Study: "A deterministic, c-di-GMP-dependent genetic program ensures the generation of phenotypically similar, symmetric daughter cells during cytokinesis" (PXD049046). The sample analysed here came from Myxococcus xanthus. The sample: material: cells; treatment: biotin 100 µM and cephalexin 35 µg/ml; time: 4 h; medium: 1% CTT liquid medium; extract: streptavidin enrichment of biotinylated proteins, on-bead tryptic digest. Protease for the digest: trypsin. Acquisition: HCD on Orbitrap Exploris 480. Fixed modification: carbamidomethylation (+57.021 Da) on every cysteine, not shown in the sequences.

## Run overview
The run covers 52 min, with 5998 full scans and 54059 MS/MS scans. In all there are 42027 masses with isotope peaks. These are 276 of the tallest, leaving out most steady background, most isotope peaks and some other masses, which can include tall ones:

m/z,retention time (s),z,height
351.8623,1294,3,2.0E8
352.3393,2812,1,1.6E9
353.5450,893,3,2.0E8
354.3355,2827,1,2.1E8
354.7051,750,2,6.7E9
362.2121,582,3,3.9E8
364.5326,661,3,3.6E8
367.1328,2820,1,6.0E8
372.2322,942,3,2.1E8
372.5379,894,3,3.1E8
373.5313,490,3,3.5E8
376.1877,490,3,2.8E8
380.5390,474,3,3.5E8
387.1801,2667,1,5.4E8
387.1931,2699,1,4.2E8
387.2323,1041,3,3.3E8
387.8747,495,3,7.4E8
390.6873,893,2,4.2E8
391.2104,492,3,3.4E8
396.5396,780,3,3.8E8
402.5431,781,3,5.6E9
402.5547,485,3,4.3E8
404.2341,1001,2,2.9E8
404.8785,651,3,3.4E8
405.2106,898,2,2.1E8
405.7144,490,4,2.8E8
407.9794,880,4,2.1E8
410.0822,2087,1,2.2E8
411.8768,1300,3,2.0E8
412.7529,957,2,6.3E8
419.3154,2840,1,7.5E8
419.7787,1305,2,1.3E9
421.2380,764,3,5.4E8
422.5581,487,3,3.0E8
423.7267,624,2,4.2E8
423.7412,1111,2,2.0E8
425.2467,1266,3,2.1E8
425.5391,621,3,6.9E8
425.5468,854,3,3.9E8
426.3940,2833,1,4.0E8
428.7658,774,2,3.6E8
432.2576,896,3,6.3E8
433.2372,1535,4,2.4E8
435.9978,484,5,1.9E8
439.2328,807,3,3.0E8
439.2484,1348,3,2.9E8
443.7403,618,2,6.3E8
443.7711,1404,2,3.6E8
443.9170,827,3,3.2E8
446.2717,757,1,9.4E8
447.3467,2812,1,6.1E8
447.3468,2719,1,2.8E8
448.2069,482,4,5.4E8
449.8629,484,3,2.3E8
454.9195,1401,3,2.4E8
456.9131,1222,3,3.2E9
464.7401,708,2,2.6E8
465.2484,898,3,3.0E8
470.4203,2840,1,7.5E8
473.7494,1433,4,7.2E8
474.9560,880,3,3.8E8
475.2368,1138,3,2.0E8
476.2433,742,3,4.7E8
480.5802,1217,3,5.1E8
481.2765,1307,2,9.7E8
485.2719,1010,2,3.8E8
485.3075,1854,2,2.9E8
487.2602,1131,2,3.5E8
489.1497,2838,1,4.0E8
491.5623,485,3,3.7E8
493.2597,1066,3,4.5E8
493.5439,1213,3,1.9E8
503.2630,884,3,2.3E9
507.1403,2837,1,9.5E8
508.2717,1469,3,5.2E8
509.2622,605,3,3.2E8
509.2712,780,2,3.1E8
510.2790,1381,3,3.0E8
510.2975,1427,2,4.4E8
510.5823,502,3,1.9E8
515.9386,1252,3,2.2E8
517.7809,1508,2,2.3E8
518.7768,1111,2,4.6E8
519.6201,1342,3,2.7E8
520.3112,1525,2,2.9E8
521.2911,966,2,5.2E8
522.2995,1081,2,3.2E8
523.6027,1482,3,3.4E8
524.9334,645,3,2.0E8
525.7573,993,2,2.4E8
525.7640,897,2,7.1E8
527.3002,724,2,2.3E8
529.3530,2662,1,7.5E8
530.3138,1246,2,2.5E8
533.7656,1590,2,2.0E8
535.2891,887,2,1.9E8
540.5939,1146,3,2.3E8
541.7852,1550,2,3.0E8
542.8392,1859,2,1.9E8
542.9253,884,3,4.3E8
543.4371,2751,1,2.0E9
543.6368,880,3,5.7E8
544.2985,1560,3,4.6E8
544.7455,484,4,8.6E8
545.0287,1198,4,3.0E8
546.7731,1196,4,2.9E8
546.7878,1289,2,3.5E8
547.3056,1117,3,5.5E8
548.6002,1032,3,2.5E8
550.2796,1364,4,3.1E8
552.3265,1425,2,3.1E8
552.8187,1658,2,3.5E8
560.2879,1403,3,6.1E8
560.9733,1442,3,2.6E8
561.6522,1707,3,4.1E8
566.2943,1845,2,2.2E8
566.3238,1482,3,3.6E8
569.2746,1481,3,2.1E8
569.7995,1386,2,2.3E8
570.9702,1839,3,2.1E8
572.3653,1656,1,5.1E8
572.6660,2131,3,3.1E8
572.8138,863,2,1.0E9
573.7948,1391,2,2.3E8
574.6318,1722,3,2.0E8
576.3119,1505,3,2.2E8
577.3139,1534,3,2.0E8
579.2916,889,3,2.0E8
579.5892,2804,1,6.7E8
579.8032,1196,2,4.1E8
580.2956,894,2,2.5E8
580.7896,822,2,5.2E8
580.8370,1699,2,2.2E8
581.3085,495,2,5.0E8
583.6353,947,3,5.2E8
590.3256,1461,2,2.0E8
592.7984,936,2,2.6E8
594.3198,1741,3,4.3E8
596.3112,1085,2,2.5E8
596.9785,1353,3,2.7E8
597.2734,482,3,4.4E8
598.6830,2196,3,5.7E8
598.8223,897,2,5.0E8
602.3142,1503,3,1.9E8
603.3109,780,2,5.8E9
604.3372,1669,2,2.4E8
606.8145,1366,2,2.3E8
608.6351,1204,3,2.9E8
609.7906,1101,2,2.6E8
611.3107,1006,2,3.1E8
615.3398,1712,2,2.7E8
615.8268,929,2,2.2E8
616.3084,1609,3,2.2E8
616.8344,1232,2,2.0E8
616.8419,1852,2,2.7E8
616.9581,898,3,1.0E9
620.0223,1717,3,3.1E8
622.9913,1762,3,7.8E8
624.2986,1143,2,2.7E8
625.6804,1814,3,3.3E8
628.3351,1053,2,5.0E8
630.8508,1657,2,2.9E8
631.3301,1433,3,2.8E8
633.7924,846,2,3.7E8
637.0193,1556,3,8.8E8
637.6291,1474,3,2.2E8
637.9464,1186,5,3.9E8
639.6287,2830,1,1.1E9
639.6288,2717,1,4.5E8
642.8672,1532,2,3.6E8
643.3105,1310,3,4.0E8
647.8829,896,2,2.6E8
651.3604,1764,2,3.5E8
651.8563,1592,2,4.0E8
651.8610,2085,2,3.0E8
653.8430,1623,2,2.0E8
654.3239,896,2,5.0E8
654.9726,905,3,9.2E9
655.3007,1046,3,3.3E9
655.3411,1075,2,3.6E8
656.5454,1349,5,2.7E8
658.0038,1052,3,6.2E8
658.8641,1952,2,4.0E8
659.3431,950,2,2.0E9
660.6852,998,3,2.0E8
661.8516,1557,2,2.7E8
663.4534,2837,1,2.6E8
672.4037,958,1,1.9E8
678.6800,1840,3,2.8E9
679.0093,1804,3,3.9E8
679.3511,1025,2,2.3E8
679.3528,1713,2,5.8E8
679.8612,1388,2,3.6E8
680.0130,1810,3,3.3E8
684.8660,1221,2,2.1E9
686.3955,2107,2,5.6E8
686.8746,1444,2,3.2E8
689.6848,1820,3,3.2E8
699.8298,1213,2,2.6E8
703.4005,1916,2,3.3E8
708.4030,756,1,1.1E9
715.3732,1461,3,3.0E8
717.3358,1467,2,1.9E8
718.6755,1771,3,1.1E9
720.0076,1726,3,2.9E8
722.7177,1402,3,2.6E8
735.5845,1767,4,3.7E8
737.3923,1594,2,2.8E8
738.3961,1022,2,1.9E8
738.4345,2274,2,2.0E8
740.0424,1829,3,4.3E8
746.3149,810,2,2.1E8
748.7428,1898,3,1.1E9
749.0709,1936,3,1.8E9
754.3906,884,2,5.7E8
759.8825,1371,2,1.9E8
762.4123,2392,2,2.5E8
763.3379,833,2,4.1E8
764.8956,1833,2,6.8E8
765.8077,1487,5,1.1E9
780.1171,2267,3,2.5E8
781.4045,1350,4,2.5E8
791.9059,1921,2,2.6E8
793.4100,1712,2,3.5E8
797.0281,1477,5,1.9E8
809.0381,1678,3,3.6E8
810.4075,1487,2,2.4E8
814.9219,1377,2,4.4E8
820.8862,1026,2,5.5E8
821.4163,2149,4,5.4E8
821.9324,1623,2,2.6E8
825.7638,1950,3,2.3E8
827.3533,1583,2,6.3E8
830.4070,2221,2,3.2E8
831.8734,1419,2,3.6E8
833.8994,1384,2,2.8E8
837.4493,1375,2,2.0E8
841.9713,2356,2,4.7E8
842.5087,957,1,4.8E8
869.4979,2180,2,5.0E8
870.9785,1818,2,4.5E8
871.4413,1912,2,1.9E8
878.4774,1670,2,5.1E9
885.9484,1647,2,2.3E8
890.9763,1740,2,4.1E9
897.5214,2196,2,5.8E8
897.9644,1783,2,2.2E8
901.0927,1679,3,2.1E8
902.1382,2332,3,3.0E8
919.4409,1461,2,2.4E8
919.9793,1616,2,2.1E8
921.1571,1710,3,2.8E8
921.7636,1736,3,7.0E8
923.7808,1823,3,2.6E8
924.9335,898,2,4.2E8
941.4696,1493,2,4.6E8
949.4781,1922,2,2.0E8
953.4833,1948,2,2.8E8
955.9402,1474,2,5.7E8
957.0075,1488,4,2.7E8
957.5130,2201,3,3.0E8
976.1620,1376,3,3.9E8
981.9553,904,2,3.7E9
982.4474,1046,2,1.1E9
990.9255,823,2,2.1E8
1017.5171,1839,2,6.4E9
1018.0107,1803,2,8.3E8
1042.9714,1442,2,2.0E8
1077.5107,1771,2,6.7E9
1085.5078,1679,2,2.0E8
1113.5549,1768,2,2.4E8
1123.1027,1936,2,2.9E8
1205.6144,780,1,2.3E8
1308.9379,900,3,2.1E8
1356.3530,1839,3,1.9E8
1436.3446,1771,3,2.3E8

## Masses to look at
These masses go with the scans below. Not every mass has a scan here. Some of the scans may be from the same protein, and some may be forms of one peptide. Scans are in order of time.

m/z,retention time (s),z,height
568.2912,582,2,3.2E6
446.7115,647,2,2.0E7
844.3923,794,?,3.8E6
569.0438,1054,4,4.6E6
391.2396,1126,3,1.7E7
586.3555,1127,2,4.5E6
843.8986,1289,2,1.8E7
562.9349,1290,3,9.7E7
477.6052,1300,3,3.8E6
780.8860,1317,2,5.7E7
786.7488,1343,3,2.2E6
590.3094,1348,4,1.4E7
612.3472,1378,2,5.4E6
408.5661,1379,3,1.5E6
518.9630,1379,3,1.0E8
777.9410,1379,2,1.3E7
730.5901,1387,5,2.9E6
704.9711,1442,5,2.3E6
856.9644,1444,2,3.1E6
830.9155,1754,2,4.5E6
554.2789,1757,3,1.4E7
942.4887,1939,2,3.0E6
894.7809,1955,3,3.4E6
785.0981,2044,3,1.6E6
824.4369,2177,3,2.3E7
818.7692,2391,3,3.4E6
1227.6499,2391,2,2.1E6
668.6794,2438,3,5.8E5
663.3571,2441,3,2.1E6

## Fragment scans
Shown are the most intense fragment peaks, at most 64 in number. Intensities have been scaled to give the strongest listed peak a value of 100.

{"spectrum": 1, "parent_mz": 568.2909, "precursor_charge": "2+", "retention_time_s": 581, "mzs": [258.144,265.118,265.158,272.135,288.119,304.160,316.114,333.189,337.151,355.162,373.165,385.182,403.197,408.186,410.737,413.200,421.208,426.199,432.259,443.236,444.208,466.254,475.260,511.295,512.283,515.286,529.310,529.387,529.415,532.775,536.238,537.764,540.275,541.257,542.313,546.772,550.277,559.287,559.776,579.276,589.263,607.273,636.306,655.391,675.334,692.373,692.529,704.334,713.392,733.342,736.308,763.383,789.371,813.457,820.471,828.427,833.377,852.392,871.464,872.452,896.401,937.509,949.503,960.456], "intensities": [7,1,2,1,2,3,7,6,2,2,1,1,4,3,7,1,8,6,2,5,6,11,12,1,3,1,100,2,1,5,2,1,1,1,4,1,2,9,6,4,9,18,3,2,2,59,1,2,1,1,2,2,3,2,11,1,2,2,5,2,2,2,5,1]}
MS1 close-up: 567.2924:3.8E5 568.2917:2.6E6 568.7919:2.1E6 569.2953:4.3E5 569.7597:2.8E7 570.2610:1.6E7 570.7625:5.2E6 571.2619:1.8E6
Top hit: ADEKYPVGTR - firm
Identified fragments:
mz,ion
258.144,int. EK
265.158,y5^2
288.119,a3
316.114,b3
333.189,y3
403.197,int. EKY-H2O
410.737,y7^2
421.208,int. EKY
426.199,b4-H2O
432.259,y4
444.208,b4
466.254,y8-H2O^2
475.260,y8^2
511.295,y5-H2O
512.283,y5-NH3
529.310,y5
532.775,y9^2
536.238,int. DEKY
559.287,p-H2O^2
559.776,p-NH3^2
579.276,a5
589.263,b5-H2O
607.273,b5
692.373,y6
704.334,b6
820.471,y7
949.503,y8

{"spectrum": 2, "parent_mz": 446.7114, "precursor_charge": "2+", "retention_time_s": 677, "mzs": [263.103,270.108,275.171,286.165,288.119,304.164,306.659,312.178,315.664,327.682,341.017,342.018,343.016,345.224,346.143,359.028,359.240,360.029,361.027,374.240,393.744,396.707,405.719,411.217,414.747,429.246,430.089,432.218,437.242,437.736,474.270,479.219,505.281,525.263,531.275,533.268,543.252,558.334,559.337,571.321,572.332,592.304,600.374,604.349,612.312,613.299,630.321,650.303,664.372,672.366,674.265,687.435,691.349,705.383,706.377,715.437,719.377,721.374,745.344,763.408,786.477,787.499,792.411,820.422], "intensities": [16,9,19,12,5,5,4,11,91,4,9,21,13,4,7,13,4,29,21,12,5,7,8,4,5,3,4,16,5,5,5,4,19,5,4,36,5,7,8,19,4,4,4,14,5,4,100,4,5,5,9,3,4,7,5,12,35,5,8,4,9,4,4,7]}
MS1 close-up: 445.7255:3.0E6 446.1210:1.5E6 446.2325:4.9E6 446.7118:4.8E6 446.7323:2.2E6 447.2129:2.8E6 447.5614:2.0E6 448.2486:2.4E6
Top hit: FDPTQER - firm
Identified fragments:
mz,ion
263.103,b2
304.164,y2
306.659,y5-H2O^2
315.664,y5^2
432.218,y3
533.268,y4
612.312,y5-H2O
613.299,y5-NH3
630.321,y5
745.344,y6
Looks chimeric with: ATDVMVAGK (2+, m/z 446.23): y3 275.171, b3 288.119, y4 374.240, y5 505.281, y6 604.349, y7 719.377, y8 820.422

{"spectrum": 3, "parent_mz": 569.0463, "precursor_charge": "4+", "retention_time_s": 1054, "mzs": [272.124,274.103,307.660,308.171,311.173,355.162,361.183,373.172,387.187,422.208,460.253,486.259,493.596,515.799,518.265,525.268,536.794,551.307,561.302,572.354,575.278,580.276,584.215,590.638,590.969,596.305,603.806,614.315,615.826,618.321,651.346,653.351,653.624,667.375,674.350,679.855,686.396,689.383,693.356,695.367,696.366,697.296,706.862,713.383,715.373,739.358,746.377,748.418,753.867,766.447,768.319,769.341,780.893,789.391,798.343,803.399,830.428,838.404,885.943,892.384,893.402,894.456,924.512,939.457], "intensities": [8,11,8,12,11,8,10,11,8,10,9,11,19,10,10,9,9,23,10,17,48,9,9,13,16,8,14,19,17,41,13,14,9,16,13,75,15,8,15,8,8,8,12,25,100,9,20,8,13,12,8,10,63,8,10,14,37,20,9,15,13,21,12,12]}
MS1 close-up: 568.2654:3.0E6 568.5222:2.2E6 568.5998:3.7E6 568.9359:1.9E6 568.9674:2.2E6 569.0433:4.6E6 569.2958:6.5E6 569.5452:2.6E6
Top hit: VGDTIQVMAGAEASEKNPATKR - firm
Identified fragments:
mz,ion
272.124,b3
274.103,int. GDT
355.162,b4-H2O
373.172,b4
387.187,int. GDTI
486.259,b5
551.307,y10^2
572.354,y5
596.305,b6-H2O
614.315,b6
615.826,y11^2
651.346,y12^2
679.855,y13^2
686.396,y6
695.367,b7-H2O
706.862,y14-NH3^2
713.383,b7
715.373,y14^2
780.893,y15^2
830.428,y16^2
885.943,y17-NH3^2
894.456,y17^2
Looks chimeric with: KIPGDGVVTGYGTVEGR (3+, m/z 568.97): y3 361.183, y4 460.253, y5 561.302, y6 618.321, b7 667.375, b8 766.447, y8 838.404, b10 924.512, y9 939.457

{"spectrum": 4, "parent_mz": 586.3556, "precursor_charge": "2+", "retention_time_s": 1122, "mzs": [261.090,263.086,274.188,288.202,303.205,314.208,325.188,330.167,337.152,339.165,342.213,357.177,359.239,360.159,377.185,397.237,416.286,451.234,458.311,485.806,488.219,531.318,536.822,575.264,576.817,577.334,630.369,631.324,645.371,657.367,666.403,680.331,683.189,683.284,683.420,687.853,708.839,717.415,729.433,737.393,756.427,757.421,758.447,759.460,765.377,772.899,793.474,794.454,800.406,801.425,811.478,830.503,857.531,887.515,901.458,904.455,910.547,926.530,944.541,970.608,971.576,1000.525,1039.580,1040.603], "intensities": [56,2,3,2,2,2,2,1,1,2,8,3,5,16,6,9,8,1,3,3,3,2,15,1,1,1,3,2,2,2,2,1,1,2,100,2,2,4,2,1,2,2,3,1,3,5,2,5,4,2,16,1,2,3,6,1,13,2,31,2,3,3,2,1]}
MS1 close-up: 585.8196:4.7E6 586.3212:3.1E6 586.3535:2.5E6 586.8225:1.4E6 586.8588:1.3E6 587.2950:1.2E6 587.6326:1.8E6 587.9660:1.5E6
Top hit: VKGGLSVDIGVK - firm
Identified fragments:
mz,ion
303.205,y3
325.188,b4-NH3
342.213,b4
416.286,y4
531.318,y5
536.822,y11^2
717.415,y7
756.427,b8
830.503,y8
887.515,y9
926.530,b10
944.541,y10
Looks chimeric with: MEVQPGAVALR (2+, m/z 585.82): b2 261.090, y2 288.202, y3 359.239, b3 360.159, y4 458.311, b4 488.219, y7 683.420, y8 811.478, y9 910.547

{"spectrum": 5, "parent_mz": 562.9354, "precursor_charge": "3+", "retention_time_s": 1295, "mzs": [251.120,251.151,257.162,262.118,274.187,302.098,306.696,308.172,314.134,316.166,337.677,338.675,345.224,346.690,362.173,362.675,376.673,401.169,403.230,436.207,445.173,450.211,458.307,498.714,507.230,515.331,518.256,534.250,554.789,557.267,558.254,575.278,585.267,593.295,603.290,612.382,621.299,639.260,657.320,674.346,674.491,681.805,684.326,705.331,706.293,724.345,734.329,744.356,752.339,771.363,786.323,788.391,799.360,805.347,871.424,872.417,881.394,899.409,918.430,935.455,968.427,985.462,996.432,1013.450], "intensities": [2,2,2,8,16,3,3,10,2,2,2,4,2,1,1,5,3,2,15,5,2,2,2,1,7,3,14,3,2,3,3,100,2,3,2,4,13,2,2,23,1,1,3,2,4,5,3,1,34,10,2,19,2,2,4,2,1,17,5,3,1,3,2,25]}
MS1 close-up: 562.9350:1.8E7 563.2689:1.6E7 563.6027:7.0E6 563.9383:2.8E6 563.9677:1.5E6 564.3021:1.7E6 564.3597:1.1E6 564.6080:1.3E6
Top hit: IGHPSEMFNVGDEVR - firm
Identified fragments:
mz,ion
251.120,y4-NH3^2
257.162,y2-NH3
262.118,int. FN
274.187,y2
302.098,int. GDE
308.172,b3
314.134,int. PSE
337.677,y6^2
376.673,b7^2
401.169,int. VGDE
403.230,y3
445.173,int. PSEM
450.211,b8^2
498.714,b9-NH3^2
507.230,b9^2
518.256,y4
558.254,y5-NH3
575.278,y5
603.290,b6-H2O
621.299,b6
657.320,y6-NH3
674.346,y6
681.805,y12-NH3^2
724.345,a7
734.329,b7-H2O
752.339,b7
771.363,y7-NH3
788.391,y7
881.394,b8-H2O
899.409,b8
918.430,y8-NH3
935.455,y8
985.462,a9
996.432,b9-NH3
1013.450,b9

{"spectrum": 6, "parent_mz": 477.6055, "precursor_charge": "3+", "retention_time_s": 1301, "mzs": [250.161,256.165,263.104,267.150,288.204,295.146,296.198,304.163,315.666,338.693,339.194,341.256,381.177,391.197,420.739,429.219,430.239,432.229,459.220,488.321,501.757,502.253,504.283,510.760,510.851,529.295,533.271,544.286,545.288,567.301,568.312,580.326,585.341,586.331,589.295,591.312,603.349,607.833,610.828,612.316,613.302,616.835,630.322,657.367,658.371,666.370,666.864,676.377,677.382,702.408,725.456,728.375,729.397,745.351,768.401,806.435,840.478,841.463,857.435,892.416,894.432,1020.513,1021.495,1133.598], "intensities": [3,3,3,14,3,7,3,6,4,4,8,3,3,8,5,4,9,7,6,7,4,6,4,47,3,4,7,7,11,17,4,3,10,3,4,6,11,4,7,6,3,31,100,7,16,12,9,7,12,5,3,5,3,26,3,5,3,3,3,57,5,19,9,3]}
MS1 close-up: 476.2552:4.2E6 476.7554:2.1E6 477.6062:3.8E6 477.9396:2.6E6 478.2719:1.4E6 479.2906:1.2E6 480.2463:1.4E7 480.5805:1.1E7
Compared with scan 2, the neutral mass is about 538.39 Da heavier. The peaks in common include that scan's y2, y4, y5, y5^2 and y6.
Top hit: VVVLKFDPTQER - firm
Identified fragments:
mz,ion
263.104,int. FD
304.163,y2
315.666,y5^2
341.256,int. VLK
391.197,int. KFD
488.321,int. VLKF
501.757,y8-H2O^2
502.253,y8-NH3^2
504.283,int. LKFD
510.760,y8^2
533.271,y4
567.301,y9^2
607.833,y10-H2O^2
612.316,y5-H2O
613.302,y5-NH3
616.835,y10^2
630.322,y5
657.367,y11-H2O^2
666.370,y11^2
745.351,y6
892.416,y7
1020.513,y8
1133.598,y9

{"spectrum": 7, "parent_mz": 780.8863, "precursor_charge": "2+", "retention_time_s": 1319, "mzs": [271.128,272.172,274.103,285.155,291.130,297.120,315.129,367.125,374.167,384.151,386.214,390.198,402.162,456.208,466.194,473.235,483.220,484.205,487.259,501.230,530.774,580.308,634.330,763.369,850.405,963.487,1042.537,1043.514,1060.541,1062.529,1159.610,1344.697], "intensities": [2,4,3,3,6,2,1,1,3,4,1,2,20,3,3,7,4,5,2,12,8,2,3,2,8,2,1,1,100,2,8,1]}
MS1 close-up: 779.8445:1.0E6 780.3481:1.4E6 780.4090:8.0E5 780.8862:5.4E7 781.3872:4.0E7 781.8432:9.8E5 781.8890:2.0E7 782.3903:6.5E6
Top hit: SEGQVPISEFTNPR - firm
Identified fragments:
mz,ion
272.172,y2
274.103,b3
285.155,int. GQV
297.120,int. EGQ-H2O
315.129,int. EGQ
374.167,a4
384.151,b4-H2O
386.214,y3
402.162,b4
473.235,a5
483.220,b5-H2O
484.205,b5-NH3
487.259,y4
501.230,b5
530.774,y9^2
580.308,y10^2
634.330,y5
763.369,y6
850.405,y7
963.487,y8
1042.537,y9-H2O
1043.514,y9-NH3
1060.541,y9
1159.610,y10
1344.697,y12

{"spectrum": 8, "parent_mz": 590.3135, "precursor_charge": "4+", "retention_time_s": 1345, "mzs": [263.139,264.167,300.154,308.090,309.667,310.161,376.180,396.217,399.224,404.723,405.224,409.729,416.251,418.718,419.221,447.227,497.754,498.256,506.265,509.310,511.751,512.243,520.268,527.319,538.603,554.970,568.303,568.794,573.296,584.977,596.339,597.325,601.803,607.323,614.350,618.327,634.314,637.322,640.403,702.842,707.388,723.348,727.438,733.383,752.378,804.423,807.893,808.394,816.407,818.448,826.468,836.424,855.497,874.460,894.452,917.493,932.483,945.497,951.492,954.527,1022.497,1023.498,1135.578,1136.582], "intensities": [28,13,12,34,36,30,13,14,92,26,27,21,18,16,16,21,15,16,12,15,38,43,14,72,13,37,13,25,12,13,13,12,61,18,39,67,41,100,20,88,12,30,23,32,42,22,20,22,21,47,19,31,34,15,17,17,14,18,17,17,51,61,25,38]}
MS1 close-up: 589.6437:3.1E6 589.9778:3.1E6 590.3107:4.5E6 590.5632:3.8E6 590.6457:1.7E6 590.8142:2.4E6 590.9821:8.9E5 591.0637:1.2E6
Top hit: LKVGDTIQVMAGAEASEKNPATK - good
Identified fragments:
mz,ion
399.224,y4-NH3
416.251,y4
573.296,y11^2
596.339,b6-H2O
597.325,b6-NH3
601.803,y12^2
614.350,b6
637.322,y13^2
702.842,y14^2
727.438,b7
752.378,y15^2
807.893,y16-NH3^2
808.394,y16-NH3^2 iso1
816.407,y16^2
855.497,b8
874.460,y8
945.497,y9
Looks chimeric with: IDFAVSDSIGR (2+, m/z 590.30): b4 447.227, y6 634.314, y7 733.383, y8 804.423, y9 951.492

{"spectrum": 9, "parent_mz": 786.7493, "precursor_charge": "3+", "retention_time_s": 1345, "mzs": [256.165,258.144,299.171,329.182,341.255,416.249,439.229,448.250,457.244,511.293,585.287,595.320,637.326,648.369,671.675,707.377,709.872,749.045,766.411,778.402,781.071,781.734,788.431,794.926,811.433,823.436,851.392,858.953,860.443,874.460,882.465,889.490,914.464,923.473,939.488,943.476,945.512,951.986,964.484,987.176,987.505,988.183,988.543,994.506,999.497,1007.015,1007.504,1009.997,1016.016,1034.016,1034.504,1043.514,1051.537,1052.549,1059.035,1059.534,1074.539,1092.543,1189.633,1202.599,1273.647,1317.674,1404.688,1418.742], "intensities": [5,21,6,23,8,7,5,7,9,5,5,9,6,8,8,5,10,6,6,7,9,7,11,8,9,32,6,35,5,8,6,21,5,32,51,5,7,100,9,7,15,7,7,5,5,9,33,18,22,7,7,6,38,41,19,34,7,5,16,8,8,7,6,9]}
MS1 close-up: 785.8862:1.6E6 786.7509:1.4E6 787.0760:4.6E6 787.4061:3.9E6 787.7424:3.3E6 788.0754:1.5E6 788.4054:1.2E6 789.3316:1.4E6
The same neutral mass as scan 8, in a different charge state and at about the same time. The peaks in common include scan 8's y4, y8, y9 and y13^2.
Top hit: LKVGDTIQVMAGAEASEKNPATK - good
Identified fragments:
mz,ion
299.171,b6-NH3^2
341.255,b3
416.249,y4
637.326,y13^2
707.377,b14^2
781.071,p-NH3^3
874.460,y8
914.464,y18-H2O^2
923.473,y18^2
945.512,y9
1059.035,y21^2
1059.534,y21^2 iso1
1074.539,y10
1202.599,y12
1273.647,y13
1404.688,y14

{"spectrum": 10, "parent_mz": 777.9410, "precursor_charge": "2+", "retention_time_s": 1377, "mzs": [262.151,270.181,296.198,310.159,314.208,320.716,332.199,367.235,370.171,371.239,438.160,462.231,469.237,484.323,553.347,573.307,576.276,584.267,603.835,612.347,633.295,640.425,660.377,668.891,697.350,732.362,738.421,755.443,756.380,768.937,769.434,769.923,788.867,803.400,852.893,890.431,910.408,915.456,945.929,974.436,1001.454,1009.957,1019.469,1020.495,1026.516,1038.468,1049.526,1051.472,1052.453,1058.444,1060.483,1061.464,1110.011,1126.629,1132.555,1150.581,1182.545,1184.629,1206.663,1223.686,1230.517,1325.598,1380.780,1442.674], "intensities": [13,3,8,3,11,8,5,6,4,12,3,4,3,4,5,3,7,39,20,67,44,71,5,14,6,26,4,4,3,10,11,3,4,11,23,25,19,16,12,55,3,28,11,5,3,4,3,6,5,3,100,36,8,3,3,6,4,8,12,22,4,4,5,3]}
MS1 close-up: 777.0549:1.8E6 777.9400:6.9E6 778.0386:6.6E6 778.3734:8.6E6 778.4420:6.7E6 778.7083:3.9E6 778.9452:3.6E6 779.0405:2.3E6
Top hit: AFLPGSQVDIRPVR - firm
Identified fragments:
mz,ion
332.199,b3
370.171,int. PGSQ
371.239,y3
469.237,int. PGSQV
573.307,b6
584.267,int. PGSQVD
603.835,y11-NH3^2
612.347,y11^2
640.425,y5
660.377,y12-NH3^2
668.891,y12^2
738.421,y6-NH3
755.443,y6
768.937,p-H2O^2
769.434,p-NH3^2
915.456,b9
1126.629,y10
1184.629,b11
1206.663,y11-NH3
1223.686,y11
1380.780,b13

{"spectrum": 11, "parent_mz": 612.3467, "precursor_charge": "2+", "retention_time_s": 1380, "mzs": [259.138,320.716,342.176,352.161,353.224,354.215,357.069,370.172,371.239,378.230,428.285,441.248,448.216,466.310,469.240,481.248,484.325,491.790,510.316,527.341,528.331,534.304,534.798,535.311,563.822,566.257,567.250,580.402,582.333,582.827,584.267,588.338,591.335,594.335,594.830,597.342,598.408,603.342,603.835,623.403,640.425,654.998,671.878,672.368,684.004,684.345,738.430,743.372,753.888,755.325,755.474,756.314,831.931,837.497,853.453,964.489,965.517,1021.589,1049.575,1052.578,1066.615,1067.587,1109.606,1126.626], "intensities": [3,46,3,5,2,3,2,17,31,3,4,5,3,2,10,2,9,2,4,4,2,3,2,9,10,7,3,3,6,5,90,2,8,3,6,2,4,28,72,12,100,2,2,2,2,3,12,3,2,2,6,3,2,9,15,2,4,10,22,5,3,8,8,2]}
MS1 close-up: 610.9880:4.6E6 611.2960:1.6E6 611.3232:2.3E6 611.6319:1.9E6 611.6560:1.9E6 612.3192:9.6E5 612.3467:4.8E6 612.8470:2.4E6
Relative to scan 10, the neutral mass is about 331.19 Da lighter. The two peak together, so the shorter may have broken off the longer in the ion source. The peaks in common include that scan's y3, y5 and y10. Shifted by that mass: scan 10's b9 to 584.267 (b6 here), b11 to 853.453 (b8 here), b13 to 1049.575 (b10 here).
Top hit: PGSQVDIRPVR - firm
Identified fragments:
mz,ion
320.716,y5^2
342.176,a4
352.161,b4-H2O
354.215,y3-NH3
370.172,b4
371.239,y3
378.230,y6^2
441.248,a5
469.240,b5
491.790,y8^2
510.316,y4-NH3
527.341,y4
535.311,y9^2
563.822,y10^2
566.257,b6-H2O
584.267,b6
603.342,p-H2O^2
603.835,p-NH3^2
623.403,y5-NH3
640.425,y5
738.430,y6-NH3
837.497,y7-NH3
853.453,b8
1049.575,b10
1052.578,y9-NH3
1109.606,y10-NH3
1126.626,y10

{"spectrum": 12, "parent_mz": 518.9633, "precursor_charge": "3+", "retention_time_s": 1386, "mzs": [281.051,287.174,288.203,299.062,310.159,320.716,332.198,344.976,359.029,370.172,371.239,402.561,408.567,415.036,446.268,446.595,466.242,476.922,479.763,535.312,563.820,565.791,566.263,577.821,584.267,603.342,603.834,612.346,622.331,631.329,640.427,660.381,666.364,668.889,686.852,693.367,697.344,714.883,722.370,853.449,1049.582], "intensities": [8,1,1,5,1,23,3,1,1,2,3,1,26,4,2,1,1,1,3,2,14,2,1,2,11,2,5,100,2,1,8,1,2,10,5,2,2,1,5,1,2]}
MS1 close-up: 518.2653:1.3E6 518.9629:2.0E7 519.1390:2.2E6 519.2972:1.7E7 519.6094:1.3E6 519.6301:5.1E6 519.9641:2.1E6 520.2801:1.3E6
Same neutral mass as scan 10, in a different charge state and at about the same time. The peaks in common include that scan's b3, y3, y5, y11^2 and y12^2.
Top hit: AFLPGSQVDIRPVR - good
Identified fragments:
mz,ion
320.716,y5^2
332.198,b3
370.172,int. PGSQ
371.239,y3
408.567,y11^3
535.312,y9^2
563.820,y10^2
584.267,int. PGSQVD
603.342,y11-H2O^2
603.834,y11-NH3^2
612.346,y11^2
640.427,y5
660.381,y12-NH3^2
668.889,y12^2

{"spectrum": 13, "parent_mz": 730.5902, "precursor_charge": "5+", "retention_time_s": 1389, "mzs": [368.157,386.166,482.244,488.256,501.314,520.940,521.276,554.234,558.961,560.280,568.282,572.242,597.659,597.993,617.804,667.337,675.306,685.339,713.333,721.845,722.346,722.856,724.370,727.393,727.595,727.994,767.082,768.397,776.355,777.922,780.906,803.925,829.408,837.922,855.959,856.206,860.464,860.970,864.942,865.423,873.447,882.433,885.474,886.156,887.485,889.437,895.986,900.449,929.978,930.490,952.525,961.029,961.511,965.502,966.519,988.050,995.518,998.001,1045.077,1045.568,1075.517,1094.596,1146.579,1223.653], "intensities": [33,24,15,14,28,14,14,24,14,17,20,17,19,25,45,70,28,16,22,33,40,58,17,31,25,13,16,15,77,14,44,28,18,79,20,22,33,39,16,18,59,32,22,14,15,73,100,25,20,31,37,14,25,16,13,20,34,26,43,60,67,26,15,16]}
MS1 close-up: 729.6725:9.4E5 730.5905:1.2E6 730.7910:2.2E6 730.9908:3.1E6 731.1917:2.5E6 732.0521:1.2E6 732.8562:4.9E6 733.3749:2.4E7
Top hit: KTPQSPEGGIVEKPGTIALANVQVVCAKCDKPTR - good
Identified fragments:
mz,ion
488.256,y8^2
501.314,y4
520.940,y13^3
521.276,y13^3 iso1
558.961,y14^3
568.282,y9^2
597.659,b18^3
597.993,b18^3 iso1
617.804,y10^2
667.337,y11^2
722.856,y12-NH3^2
768.397,b7
780.906,y13^2
803.925,b16^2
829.408,y14-NH3^2
837.922,y14^2
860.464,b17^2
860.970,b17^2 iso1
864.942,y15-NH3^2
873.447,y15^2
882.433,b9
885.474,y24^3
887.485,b18-NH3^2
895.986,b18^2
929.978,y16^2
952.525,b19^2
965.502,y17^2
988.050,b20^2
995.518,b10
1045.077,b21^2
1094.596,b11

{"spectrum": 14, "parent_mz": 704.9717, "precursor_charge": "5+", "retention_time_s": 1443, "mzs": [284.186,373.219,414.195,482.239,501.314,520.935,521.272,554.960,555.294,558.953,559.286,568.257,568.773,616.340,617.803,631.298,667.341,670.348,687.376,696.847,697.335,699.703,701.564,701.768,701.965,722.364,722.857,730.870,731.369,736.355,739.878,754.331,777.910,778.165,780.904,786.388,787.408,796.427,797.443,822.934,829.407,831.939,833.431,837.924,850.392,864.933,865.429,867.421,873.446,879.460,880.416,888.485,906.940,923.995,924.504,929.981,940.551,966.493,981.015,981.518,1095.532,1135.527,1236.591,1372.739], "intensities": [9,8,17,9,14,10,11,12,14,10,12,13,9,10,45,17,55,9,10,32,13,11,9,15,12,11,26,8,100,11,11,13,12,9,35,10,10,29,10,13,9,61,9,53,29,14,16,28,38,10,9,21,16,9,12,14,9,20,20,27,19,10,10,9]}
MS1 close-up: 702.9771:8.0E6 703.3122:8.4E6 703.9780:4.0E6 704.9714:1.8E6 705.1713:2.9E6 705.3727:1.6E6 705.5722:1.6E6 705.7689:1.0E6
Against scan 13, the neutral mass is about 128.09 Da lighter. Recurring here: scan 13's y10^2, y11^2, y13^2, y13^3, y14^2, y14^3, y15^2 and y16^2. Shifted by that mass, divided by the ion's charge: scan 13's b9 to 754.331 (b8 here), b10 to 867.421 (b9 here), b11 to 966.493 (b10 here), b16^2 to 739.878 (b15^2 here), b17^2 to 796.427 (b16^2 here).
Top hit: TPQSPEGGIVEKPGTIALANVQVVCAKCDKPTR - firm
Identified fragments:
mz,ion
373.219,y3
414.195,b4
501.314,y4
520.935,y13^3
521.272,y13^3 iso1
558.953,y14^3
559.286,y14^3 iso1
616.340,y5
617.803,y10^2
667.341,y11^2
701.564,p-NH3^5
701.768,p-NH3^5 iso1
701.965,p-NH3^5 iso2
722.364,y12-H2O^2
722.857,y12-NH3^2
730.870,b15-H2O^2
731.369,y12^2
739.878,b15^2
754.331,b8
780.904,y13^2
787.408,b16-H2O^2
796.427,b16^2
822.934,b17-H2O^2
829.407,y14-NH3^2
831.939,b17^2
837.924,y14^2
850.392,b9-NH3
864.933,y15-NH3^2
865.429,y15-NH3^2 iso1
867.421,b9
873.446,y15^2
888.485,b18^2
923.995,b19^2
924.504,b19^2 iso1
929.981,y16^2
966.493,b10
981.015,b20^2
981.518,b20^2 iso1
1095.532,b11
1135.527,y9

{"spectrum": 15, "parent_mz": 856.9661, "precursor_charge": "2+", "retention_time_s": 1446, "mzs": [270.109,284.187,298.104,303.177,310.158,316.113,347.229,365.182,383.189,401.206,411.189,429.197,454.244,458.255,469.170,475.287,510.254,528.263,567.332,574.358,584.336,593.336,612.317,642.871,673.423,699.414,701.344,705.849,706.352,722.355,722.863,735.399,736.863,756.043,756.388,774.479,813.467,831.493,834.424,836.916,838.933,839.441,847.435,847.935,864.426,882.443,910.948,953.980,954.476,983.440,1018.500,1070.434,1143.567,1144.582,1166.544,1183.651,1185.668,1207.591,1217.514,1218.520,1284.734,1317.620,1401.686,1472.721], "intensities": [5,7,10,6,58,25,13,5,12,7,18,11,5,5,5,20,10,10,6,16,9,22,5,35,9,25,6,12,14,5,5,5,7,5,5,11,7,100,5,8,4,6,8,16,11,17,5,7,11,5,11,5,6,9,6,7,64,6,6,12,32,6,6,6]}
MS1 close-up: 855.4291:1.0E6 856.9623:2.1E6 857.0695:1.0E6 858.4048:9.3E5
Top hit: EGEIVK[Biotin]GTVVQVTK - good
Identified fragments:
mz,ion
298.104,b3-H2O
316.113,b3
347.229,y3
401.206,a4
411.189,b4-H2O
429.197,b4
454.244,int. VK[Biotin]
458.255,y4-NH3
475.287,y4
510.254,b5-H2O
528.263,b5
567.332,int. IVK[Biotin]
574.358,y5
584.336,y9-H2O^2
593.336,y9^2
612.317,int. VK[Biotin]GT
642.871,y10^2
673.423,y6
699.414,y11^2
774.479,y7
831.493,y8
864.426,b6-H2O
882.443,b6
1185.668,y9
1284.734,y10

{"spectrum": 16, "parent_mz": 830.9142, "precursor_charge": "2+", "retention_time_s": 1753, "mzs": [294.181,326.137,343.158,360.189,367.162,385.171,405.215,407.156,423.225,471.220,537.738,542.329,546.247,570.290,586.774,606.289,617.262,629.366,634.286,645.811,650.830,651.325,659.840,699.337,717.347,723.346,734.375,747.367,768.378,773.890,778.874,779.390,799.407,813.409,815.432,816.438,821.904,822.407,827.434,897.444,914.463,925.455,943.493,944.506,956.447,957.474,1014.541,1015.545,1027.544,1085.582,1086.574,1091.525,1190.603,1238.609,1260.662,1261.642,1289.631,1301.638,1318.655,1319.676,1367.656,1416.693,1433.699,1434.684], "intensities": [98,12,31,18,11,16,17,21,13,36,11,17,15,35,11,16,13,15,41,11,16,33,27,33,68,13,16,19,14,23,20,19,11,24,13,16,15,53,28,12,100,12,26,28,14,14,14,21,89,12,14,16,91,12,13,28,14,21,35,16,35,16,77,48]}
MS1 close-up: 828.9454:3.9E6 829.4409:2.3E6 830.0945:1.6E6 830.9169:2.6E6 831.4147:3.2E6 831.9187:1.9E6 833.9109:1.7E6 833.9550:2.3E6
Top hit: NLDQYISKEFEFK - firm
Identified fragments:
mz,ion
294.181,y2
326.137,b3-NH3
343.158,b3
405.215,y3-H2O
407.156,int. DQY
423.225,y3
471.220,b4
570.290,y4
606.289,a5
617.262,b5-NH3
634.286,b5
650.830,y10-H2O^2
651.325,y10-NH3^2
659.840,y10^2
699.337,y5
717.347,y11^2
747.367,b6
773.890,y12^2
821.904,p-H2O^2
822.407,p-NH3^2
827.434,y6
897.444,y7-NH3
914.463,y7
1027.544,y8
1091.525,b9
1190.603,y9
1238.609,b10
1301.638,y10-NH3
1318.655,y10
1367.656,b11
1416.693,y11-NH3
1433.699,y11

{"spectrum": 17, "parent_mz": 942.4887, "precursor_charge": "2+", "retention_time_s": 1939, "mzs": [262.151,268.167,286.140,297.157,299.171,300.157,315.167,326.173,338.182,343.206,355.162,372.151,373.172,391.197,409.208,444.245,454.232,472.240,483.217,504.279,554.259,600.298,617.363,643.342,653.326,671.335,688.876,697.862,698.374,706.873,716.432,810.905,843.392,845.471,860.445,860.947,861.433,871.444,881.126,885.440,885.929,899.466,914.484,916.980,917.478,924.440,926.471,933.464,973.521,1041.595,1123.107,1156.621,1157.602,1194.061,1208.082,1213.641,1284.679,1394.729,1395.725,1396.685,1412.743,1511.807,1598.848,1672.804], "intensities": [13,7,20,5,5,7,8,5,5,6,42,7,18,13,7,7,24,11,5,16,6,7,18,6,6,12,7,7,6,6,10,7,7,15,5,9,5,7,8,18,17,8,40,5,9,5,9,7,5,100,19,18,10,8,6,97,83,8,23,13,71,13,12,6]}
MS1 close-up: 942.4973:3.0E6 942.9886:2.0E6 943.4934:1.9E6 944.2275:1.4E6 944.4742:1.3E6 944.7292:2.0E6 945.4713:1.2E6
Top hit: GEVSVQAGDPVEVLLESR - firm
Identified fragments:
mz,ion
262.151,y2
286.140,b3
297.157,int. SVQ-H2O
299.171,int. VQA
315.167,int. SVQ
326.173,int. PVE
355.162,b4-H2O
372.151,int. QAGD
373.172,b4
391.197,y3
444.245,a5
454.232,b5-H2O
472.240,b5
504.279,y4
600.298,b6
617.363,y5
643.342,a7
653.326,b7-H2O
671.335,b7
697.862,y13-H2O^2
706.873,y13^2
716.432,y6
843.392,b9
845.471,y7
1041.595,y9
1156.621,y10
1213.641,y11
1284.679,y12
1394.729,y13-H2O
1395.725,y13-NH3
1412.743,y13
1511.807,y14
1598.848,y15

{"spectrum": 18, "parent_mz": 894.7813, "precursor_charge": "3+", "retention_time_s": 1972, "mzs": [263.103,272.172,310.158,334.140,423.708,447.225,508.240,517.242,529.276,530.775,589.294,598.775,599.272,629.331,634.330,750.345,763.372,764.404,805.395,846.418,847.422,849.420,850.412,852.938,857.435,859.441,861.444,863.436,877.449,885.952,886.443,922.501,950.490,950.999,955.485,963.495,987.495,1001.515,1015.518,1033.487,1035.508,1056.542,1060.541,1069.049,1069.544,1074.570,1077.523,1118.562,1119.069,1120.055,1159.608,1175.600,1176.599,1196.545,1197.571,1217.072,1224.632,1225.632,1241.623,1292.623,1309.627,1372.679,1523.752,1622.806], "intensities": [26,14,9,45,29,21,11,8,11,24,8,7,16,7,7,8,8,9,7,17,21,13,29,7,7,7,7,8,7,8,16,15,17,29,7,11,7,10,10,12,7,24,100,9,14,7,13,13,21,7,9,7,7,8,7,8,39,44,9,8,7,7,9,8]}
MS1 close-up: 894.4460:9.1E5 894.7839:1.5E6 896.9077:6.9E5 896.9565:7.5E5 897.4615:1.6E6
Compared with scan 7, the neutral mass is about 1121.56 Da heavier. The peaks in common include that scan's y2, y5, y6, y7, y8, y9, y9^2 and y10. Shifted by that mass: scan 7's b4 to 1523.752 (b14 here), b5 to 1622.806 (b15 here).
Top hit: DFAIVDIGYKSEGQVPISEFTNPR - good
Identified fragments:
mz,ion
263.103,b2
272.172,y2
334.140,b3
447.225,b4
508.240,int. YKSE
530.775,y9^2
634.330,y5
763.372,y6
850.412,y7
963.495,y8
1060.541,y9
1118.562,y20^2
1119.069,y20^2 iso1
1159.608,y10
1197.571,b22-NH3^2
1523.752,b14
1622.806,b15

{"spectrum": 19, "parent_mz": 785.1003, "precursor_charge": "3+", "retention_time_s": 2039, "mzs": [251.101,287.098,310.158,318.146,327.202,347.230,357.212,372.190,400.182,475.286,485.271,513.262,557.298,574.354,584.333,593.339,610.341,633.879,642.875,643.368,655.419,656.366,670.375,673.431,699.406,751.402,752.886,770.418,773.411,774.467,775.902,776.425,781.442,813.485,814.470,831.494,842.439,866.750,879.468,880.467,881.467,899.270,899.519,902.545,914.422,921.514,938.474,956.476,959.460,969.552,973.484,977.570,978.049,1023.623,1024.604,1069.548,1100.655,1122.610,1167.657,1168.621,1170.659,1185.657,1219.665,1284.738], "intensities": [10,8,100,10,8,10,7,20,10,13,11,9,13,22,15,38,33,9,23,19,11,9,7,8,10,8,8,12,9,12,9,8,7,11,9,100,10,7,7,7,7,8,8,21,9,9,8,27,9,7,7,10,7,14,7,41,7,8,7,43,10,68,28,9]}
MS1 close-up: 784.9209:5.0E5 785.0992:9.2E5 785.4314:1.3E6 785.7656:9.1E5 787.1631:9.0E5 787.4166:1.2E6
Against scan 15, the neutral mass is about 640.36 Da heavier. Recurring here: scan 15's y6, y7, y8, y9, y9^2, y10, y10^2 and y11^2. Shifted by that mass: that scan's b3 to 956.476 (b10 here), b4 to 1069.548 (b11 here), b5 to 1168.621 (b12 here).
Top hit: GGDGILKEGEIVK[Biotin]GTVVQVTK - good
Identified fragments:
mz,ion
287.098,b4
327.202,int. VVQ
347.230,y3
357.212,int. GTVV
372.190,a5
400.182,b5
475.286,y4
485.271,a6
513.262,b6
574.354,y5
584.333,y9-H2O^2
593.339,y9^2
642.875,y10^2
655.419,y6-H2O
673.431,y6
699.406,y11^2
752.886,b13-H2O^2
770.418,b8
774.467,y7
813.485,y8-H2O
814.470,y8-NH3
831.494,y8
881.467,b16-H2O^2
938.474,b10-H2O
956.476,b10
977.570,y16^2
1069.548,b11
1167.657,y9-H2O
1168.621,b12
1185.657,y9
1284.738,y10

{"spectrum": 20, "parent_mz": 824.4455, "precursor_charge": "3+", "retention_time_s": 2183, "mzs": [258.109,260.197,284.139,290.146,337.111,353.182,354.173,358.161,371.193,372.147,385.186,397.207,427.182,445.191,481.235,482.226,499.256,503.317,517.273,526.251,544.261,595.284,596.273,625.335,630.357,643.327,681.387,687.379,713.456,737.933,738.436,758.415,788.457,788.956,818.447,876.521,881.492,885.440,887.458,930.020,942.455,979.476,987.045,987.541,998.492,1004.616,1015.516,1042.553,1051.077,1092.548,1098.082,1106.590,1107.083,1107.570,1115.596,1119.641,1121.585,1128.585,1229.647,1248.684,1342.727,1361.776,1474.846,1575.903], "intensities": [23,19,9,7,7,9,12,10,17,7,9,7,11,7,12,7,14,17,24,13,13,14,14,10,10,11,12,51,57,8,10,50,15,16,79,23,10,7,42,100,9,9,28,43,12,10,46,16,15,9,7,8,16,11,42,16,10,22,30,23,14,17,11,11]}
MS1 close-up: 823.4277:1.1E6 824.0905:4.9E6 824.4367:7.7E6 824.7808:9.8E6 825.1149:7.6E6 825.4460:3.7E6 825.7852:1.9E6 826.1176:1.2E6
Top hit: QIEQNPWTLLEDKYPIGSVIK - firm
Identified fragments:
mz,ion
258.109,int. EQ
260.197,y2
284.139,int. PW
353.182,b3-H2O
354.173,b3-NH3
371.193,b3
385.186,int. PWT
481.235,b4-H2O
482.226,b4-NH3
499.256,b4
503.317,y5
595.284,b5-H2O
596.273,b5-NH3
681.387,y12^2
713.456,y7
737.933,y13^2
738.436,y13^2 iso1
788.457,y14^2
788.956,y14^2 iso1
818.447,p-H2O^3
876.521,y8
881.492,y15^2
930.020,y16^2
979.476,b8-H2O
987.045,y17^2
987.541,y17^2 iso1
1004.616,y9
1042.553,y18-NH3^2
1051.077,y18^2
1092.548,b9-H2O
1107.083,y19-NH3^2
1115.596,y19^2
1119.641,y10
1248.684,y11
1361.776,y12
1474.846,y13
1575.903,y14
Looks chimeric with: VEESVVNQGWITLQEAGINLDR (3+, m/z 824.09): y2 290.146, b3 358.161, b4 445.191, y4 517.273, b5 544.261, y5 630.357, b6 643.327, y6 687.379, y7 758.415, y8 887.458, b9 942.455, y9 1015.516, y11 1229.647, y12 1342.727

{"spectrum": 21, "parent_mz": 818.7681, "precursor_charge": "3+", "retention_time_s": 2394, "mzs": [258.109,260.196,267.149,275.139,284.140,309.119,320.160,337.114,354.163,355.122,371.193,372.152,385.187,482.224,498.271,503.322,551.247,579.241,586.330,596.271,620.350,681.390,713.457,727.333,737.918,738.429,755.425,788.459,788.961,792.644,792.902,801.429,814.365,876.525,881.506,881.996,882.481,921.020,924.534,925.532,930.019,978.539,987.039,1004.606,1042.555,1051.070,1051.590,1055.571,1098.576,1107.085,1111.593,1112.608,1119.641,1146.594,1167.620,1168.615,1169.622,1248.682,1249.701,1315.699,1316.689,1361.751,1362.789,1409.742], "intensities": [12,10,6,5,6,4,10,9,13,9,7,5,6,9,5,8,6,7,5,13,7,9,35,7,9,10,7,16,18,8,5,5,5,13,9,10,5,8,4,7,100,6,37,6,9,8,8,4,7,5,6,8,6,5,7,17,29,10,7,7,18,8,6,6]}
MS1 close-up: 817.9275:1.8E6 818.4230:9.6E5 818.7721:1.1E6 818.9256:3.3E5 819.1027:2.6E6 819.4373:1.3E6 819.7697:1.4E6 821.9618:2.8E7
Relative to scan 20, this peptide measures about 17.03 Da lighter. Shared peaks include scan 20's y12, y12^2, y13^2, y14^2, y15^2, y16^2, y17^2 and y18^2. Moved by the same mass: scan 20's b3 to 354.163, b4 to 482.224.
Top hit: [Gln->pyro-Glu]-QIEQNPWTLLEDKYPIGSVIK - firm
Identified fragments:
mz,ion
258.109,int. EQ
260.196,y2
284.140,int. PW
354.163,b3
371.193,int. IEQ
372.152,int. EQN
385.187,int. PWT
482.224,b4
498.271,int. PWTL
503.322,y5
579.241,b5-NH3
596.271,b5
681.390,y12^2
713.457,y7
737.918,y13^2
788.459,y14^2
788.961,y14^2 iso1
876.525,y8
881.506,y15^2
921.020,y16-H2O^2
930.019,y16^2
978.539,y17-NH3^2
987.039,y17^2
1004.606,y9
1042.555,y18-NH3^2
1051.070,y18^2
1107.085,y19-NH3^2
1119.641,y10
1248.682,y11
1361.751,y12

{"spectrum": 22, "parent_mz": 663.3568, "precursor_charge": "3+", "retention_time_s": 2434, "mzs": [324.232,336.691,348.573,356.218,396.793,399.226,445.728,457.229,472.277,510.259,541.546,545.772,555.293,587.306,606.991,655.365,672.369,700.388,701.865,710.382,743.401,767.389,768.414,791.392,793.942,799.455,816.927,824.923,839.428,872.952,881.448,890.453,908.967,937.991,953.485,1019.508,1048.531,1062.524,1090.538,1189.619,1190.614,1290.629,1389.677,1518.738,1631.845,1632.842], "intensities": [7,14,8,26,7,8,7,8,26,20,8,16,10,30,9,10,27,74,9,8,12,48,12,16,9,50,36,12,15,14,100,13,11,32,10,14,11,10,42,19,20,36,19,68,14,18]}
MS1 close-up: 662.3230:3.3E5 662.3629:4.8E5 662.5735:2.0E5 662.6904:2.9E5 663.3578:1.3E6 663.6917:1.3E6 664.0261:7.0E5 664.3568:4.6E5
Top hit: ILEVGQEVEAVVLDIDPK and a sodium ion in place of a proton (+21.982 Da), position not fixed by the fragments - good
Identified fragments:
mz,ion
356.218,b3
399.226,int. LEVG
457.229,int. LDID
472.277,y4
587.306,y5
700.388,y6
767.389,y14^2
791.392,b7
799.455,y7
816.927,y15^2
881.448,y16^2
890.453,b8
937.991,y17^2
1019.508,b9
1090.538,b10
1189.619,b11
1190.614,b11 iso1
1632.842,y15

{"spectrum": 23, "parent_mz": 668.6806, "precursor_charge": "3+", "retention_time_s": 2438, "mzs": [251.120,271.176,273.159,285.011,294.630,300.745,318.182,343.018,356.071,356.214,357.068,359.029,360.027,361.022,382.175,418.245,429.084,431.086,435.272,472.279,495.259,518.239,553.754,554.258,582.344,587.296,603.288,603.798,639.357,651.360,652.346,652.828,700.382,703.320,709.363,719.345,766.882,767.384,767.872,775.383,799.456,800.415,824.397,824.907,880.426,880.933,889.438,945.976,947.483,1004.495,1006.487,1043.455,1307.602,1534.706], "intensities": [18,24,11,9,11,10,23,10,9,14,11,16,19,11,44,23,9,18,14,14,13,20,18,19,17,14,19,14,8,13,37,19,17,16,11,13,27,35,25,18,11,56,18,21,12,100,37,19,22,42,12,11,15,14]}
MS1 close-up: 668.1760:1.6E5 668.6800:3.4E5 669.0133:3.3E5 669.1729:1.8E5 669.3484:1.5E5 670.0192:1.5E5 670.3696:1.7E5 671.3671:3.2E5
Top hit: ILEVGQEVEAVVLDIDPK plus a potassium ion in place of a proton (+37.956 Da), site not determined - tentative
Identified fragments:
mz,ion
356.214,b3
472.279,y4
587.296,y5
700.382,y6
775.383,y14^2
799.456,y7
824.907,y15^2
880.426,y16-H2O^2
880.933,y16-NH3^2
889.438,y16^2
945.976,y17^2

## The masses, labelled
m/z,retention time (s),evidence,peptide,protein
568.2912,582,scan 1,ADEKYPVGTR,Small ribosomal subunit protein bS1 (A0A4Y6CGN8)
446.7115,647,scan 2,FDPTQER,Small ribosomal subunit protein bS1 (A0A4Y6CGN8)
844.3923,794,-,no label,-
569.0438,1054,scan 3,VGDTIQVMAGAEASEKNPATKR,rplX
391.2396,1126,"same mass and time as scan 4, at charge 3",VKGGLSVDIGVK,Small ribosomal subunit protein bS1 (A0A4Y6CGN8)
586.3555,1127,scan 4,VKGGLSVDIGVK,Small ribosomal subunit protein bS1 (A0A4Y6CGN8)
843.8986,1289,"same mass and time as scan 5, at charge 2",IGHPSEMFNVGDEVR,Small ribosomal subunit protein bS1 (A0A4Y6CGN8)
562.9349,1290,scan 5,IGHPSEMFNVGDEVR,Small ribosomal subunit protein bS1 (A0A4Y6CGN8)
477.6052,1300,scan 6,VVVLKFDPTQER,Small ribosomal subunit protein bS1 (A0A4Y6CGN8)
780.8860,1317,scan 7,SEGQVPISEFTNPR,Small ribosomal subunit protein bS1 (A0A4Y6CGN8)
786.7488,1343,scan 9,LKVGDTIQVMAGAEASEKNPATK,rplX
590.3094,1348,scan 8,LKVGDTIQVMAGAEASEKNPATK,rplX
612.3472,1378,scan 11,PGSQVDIRPVR,Small ribosomal subunit protein bS1 (A0A4Y6CGN8)
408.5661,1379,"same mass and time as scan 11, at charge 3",PGSQVDIRPVR,Small ribosomal subunit protein bS1 (A0A4Y6CGN8)
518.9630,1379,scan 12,AFLPGSQVDIRPVR,Small ribosomal subunit protein bS1 (A0A4Y6CGN8)
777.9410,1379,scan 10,AFLPGSQVDIRPVR,Small ribosomal subunit protein bS1 (A0A4Y6CGN8)
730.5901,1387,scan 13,KTPQSPEGGIVEKPGTIALANVQVVCAKCDKPTR,rplX
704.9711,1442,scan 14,TPQSPEGGIVEKPGTIALANVQVVCAKCDKPTR,rplX
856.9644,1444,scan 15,EGEIVK[Biotin]GTVVQVTK,Small ribosomal subunit protein bS1 (A0A4Y6CGN8)
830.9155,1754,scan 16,NLDQYISKEFEFK,Small ribosomal subunit protein bS1 (A0A4Y6CGN8)
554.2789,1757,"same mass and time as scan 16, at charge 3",NLDQYISKEFEFK,Small ribosomal subunit protein bS1 (A0A4Y6CGN8)
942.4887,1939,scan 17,GEVSVQAGDPVEVLLESR,Small ribosomal subunit protein bS1 (A0A4Y6CGN8)
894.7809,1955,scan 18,DFAIVDIGYKSEGQVPISEFTNPR,Small ribosomal subunit protein bS1 (A0A4Y6CGN8)
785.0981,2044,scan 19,GGDGILKEGEIVK[Biotin]GTVVQVTK,Small ribosomal subunit protein bS1 (A0A4Y6CGN8)
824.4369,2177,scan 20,QIEQNPWTLLEDKYPIGSVIK,Small ribosomal subunit protein bS1 (A0A4Y6CGN8)
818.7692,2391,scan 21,[Gln->pyro-Glu]-QIEQNPWTLLEDKYPIGSVIK,Small ribosomal subunit protein bS1 (A0A4Y6CGN8)
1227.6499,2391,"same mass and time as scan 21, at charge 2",[Gln->pyro-Glu]-QIEQNPWTLLEDKYPIGSVIK,Small ribosomal subunit protein bS1 (A0A4Y6CGN8)
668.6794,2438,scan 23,ILEVGQEVEAVVLDIDPK with a potassium ion in place of a proton (+37.956 Da) (unlocalised) (only a guess),"Small ribosomal subunit protein bS1 (A0A4Y6CGN8), if the peptide is right"
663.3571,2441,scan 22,ILEVGQEVEAVVLDIDPK with a sodium ion in place of a proton (+21.982 Da); the site is not settled,Small ribosomal subunit protein bS1 (A0A4Y6CGN8)

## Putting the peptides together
- Scans 1, 2, 4, 5, 6, 7, 10, 11, 12, 15, 16, 17, 18, 19, 20, 21 and 22: 15 peptides of Small ribosomal subunit protein bS1 (BHS09_18710, A0A4Y6CGN8). These scans cover residues 30-92, 133-171, 244-270, 286-295, 337-354 and 364-384 of its 570 residues. Scan 23 may belong here too.
- Scans 3, 8, 9, 13 and 14: 4 peptides of Large ribosomal subunit protein uL24 (rplX, Q1D764). These scans cover residues 4-27 and 54-87 of its 111 residues.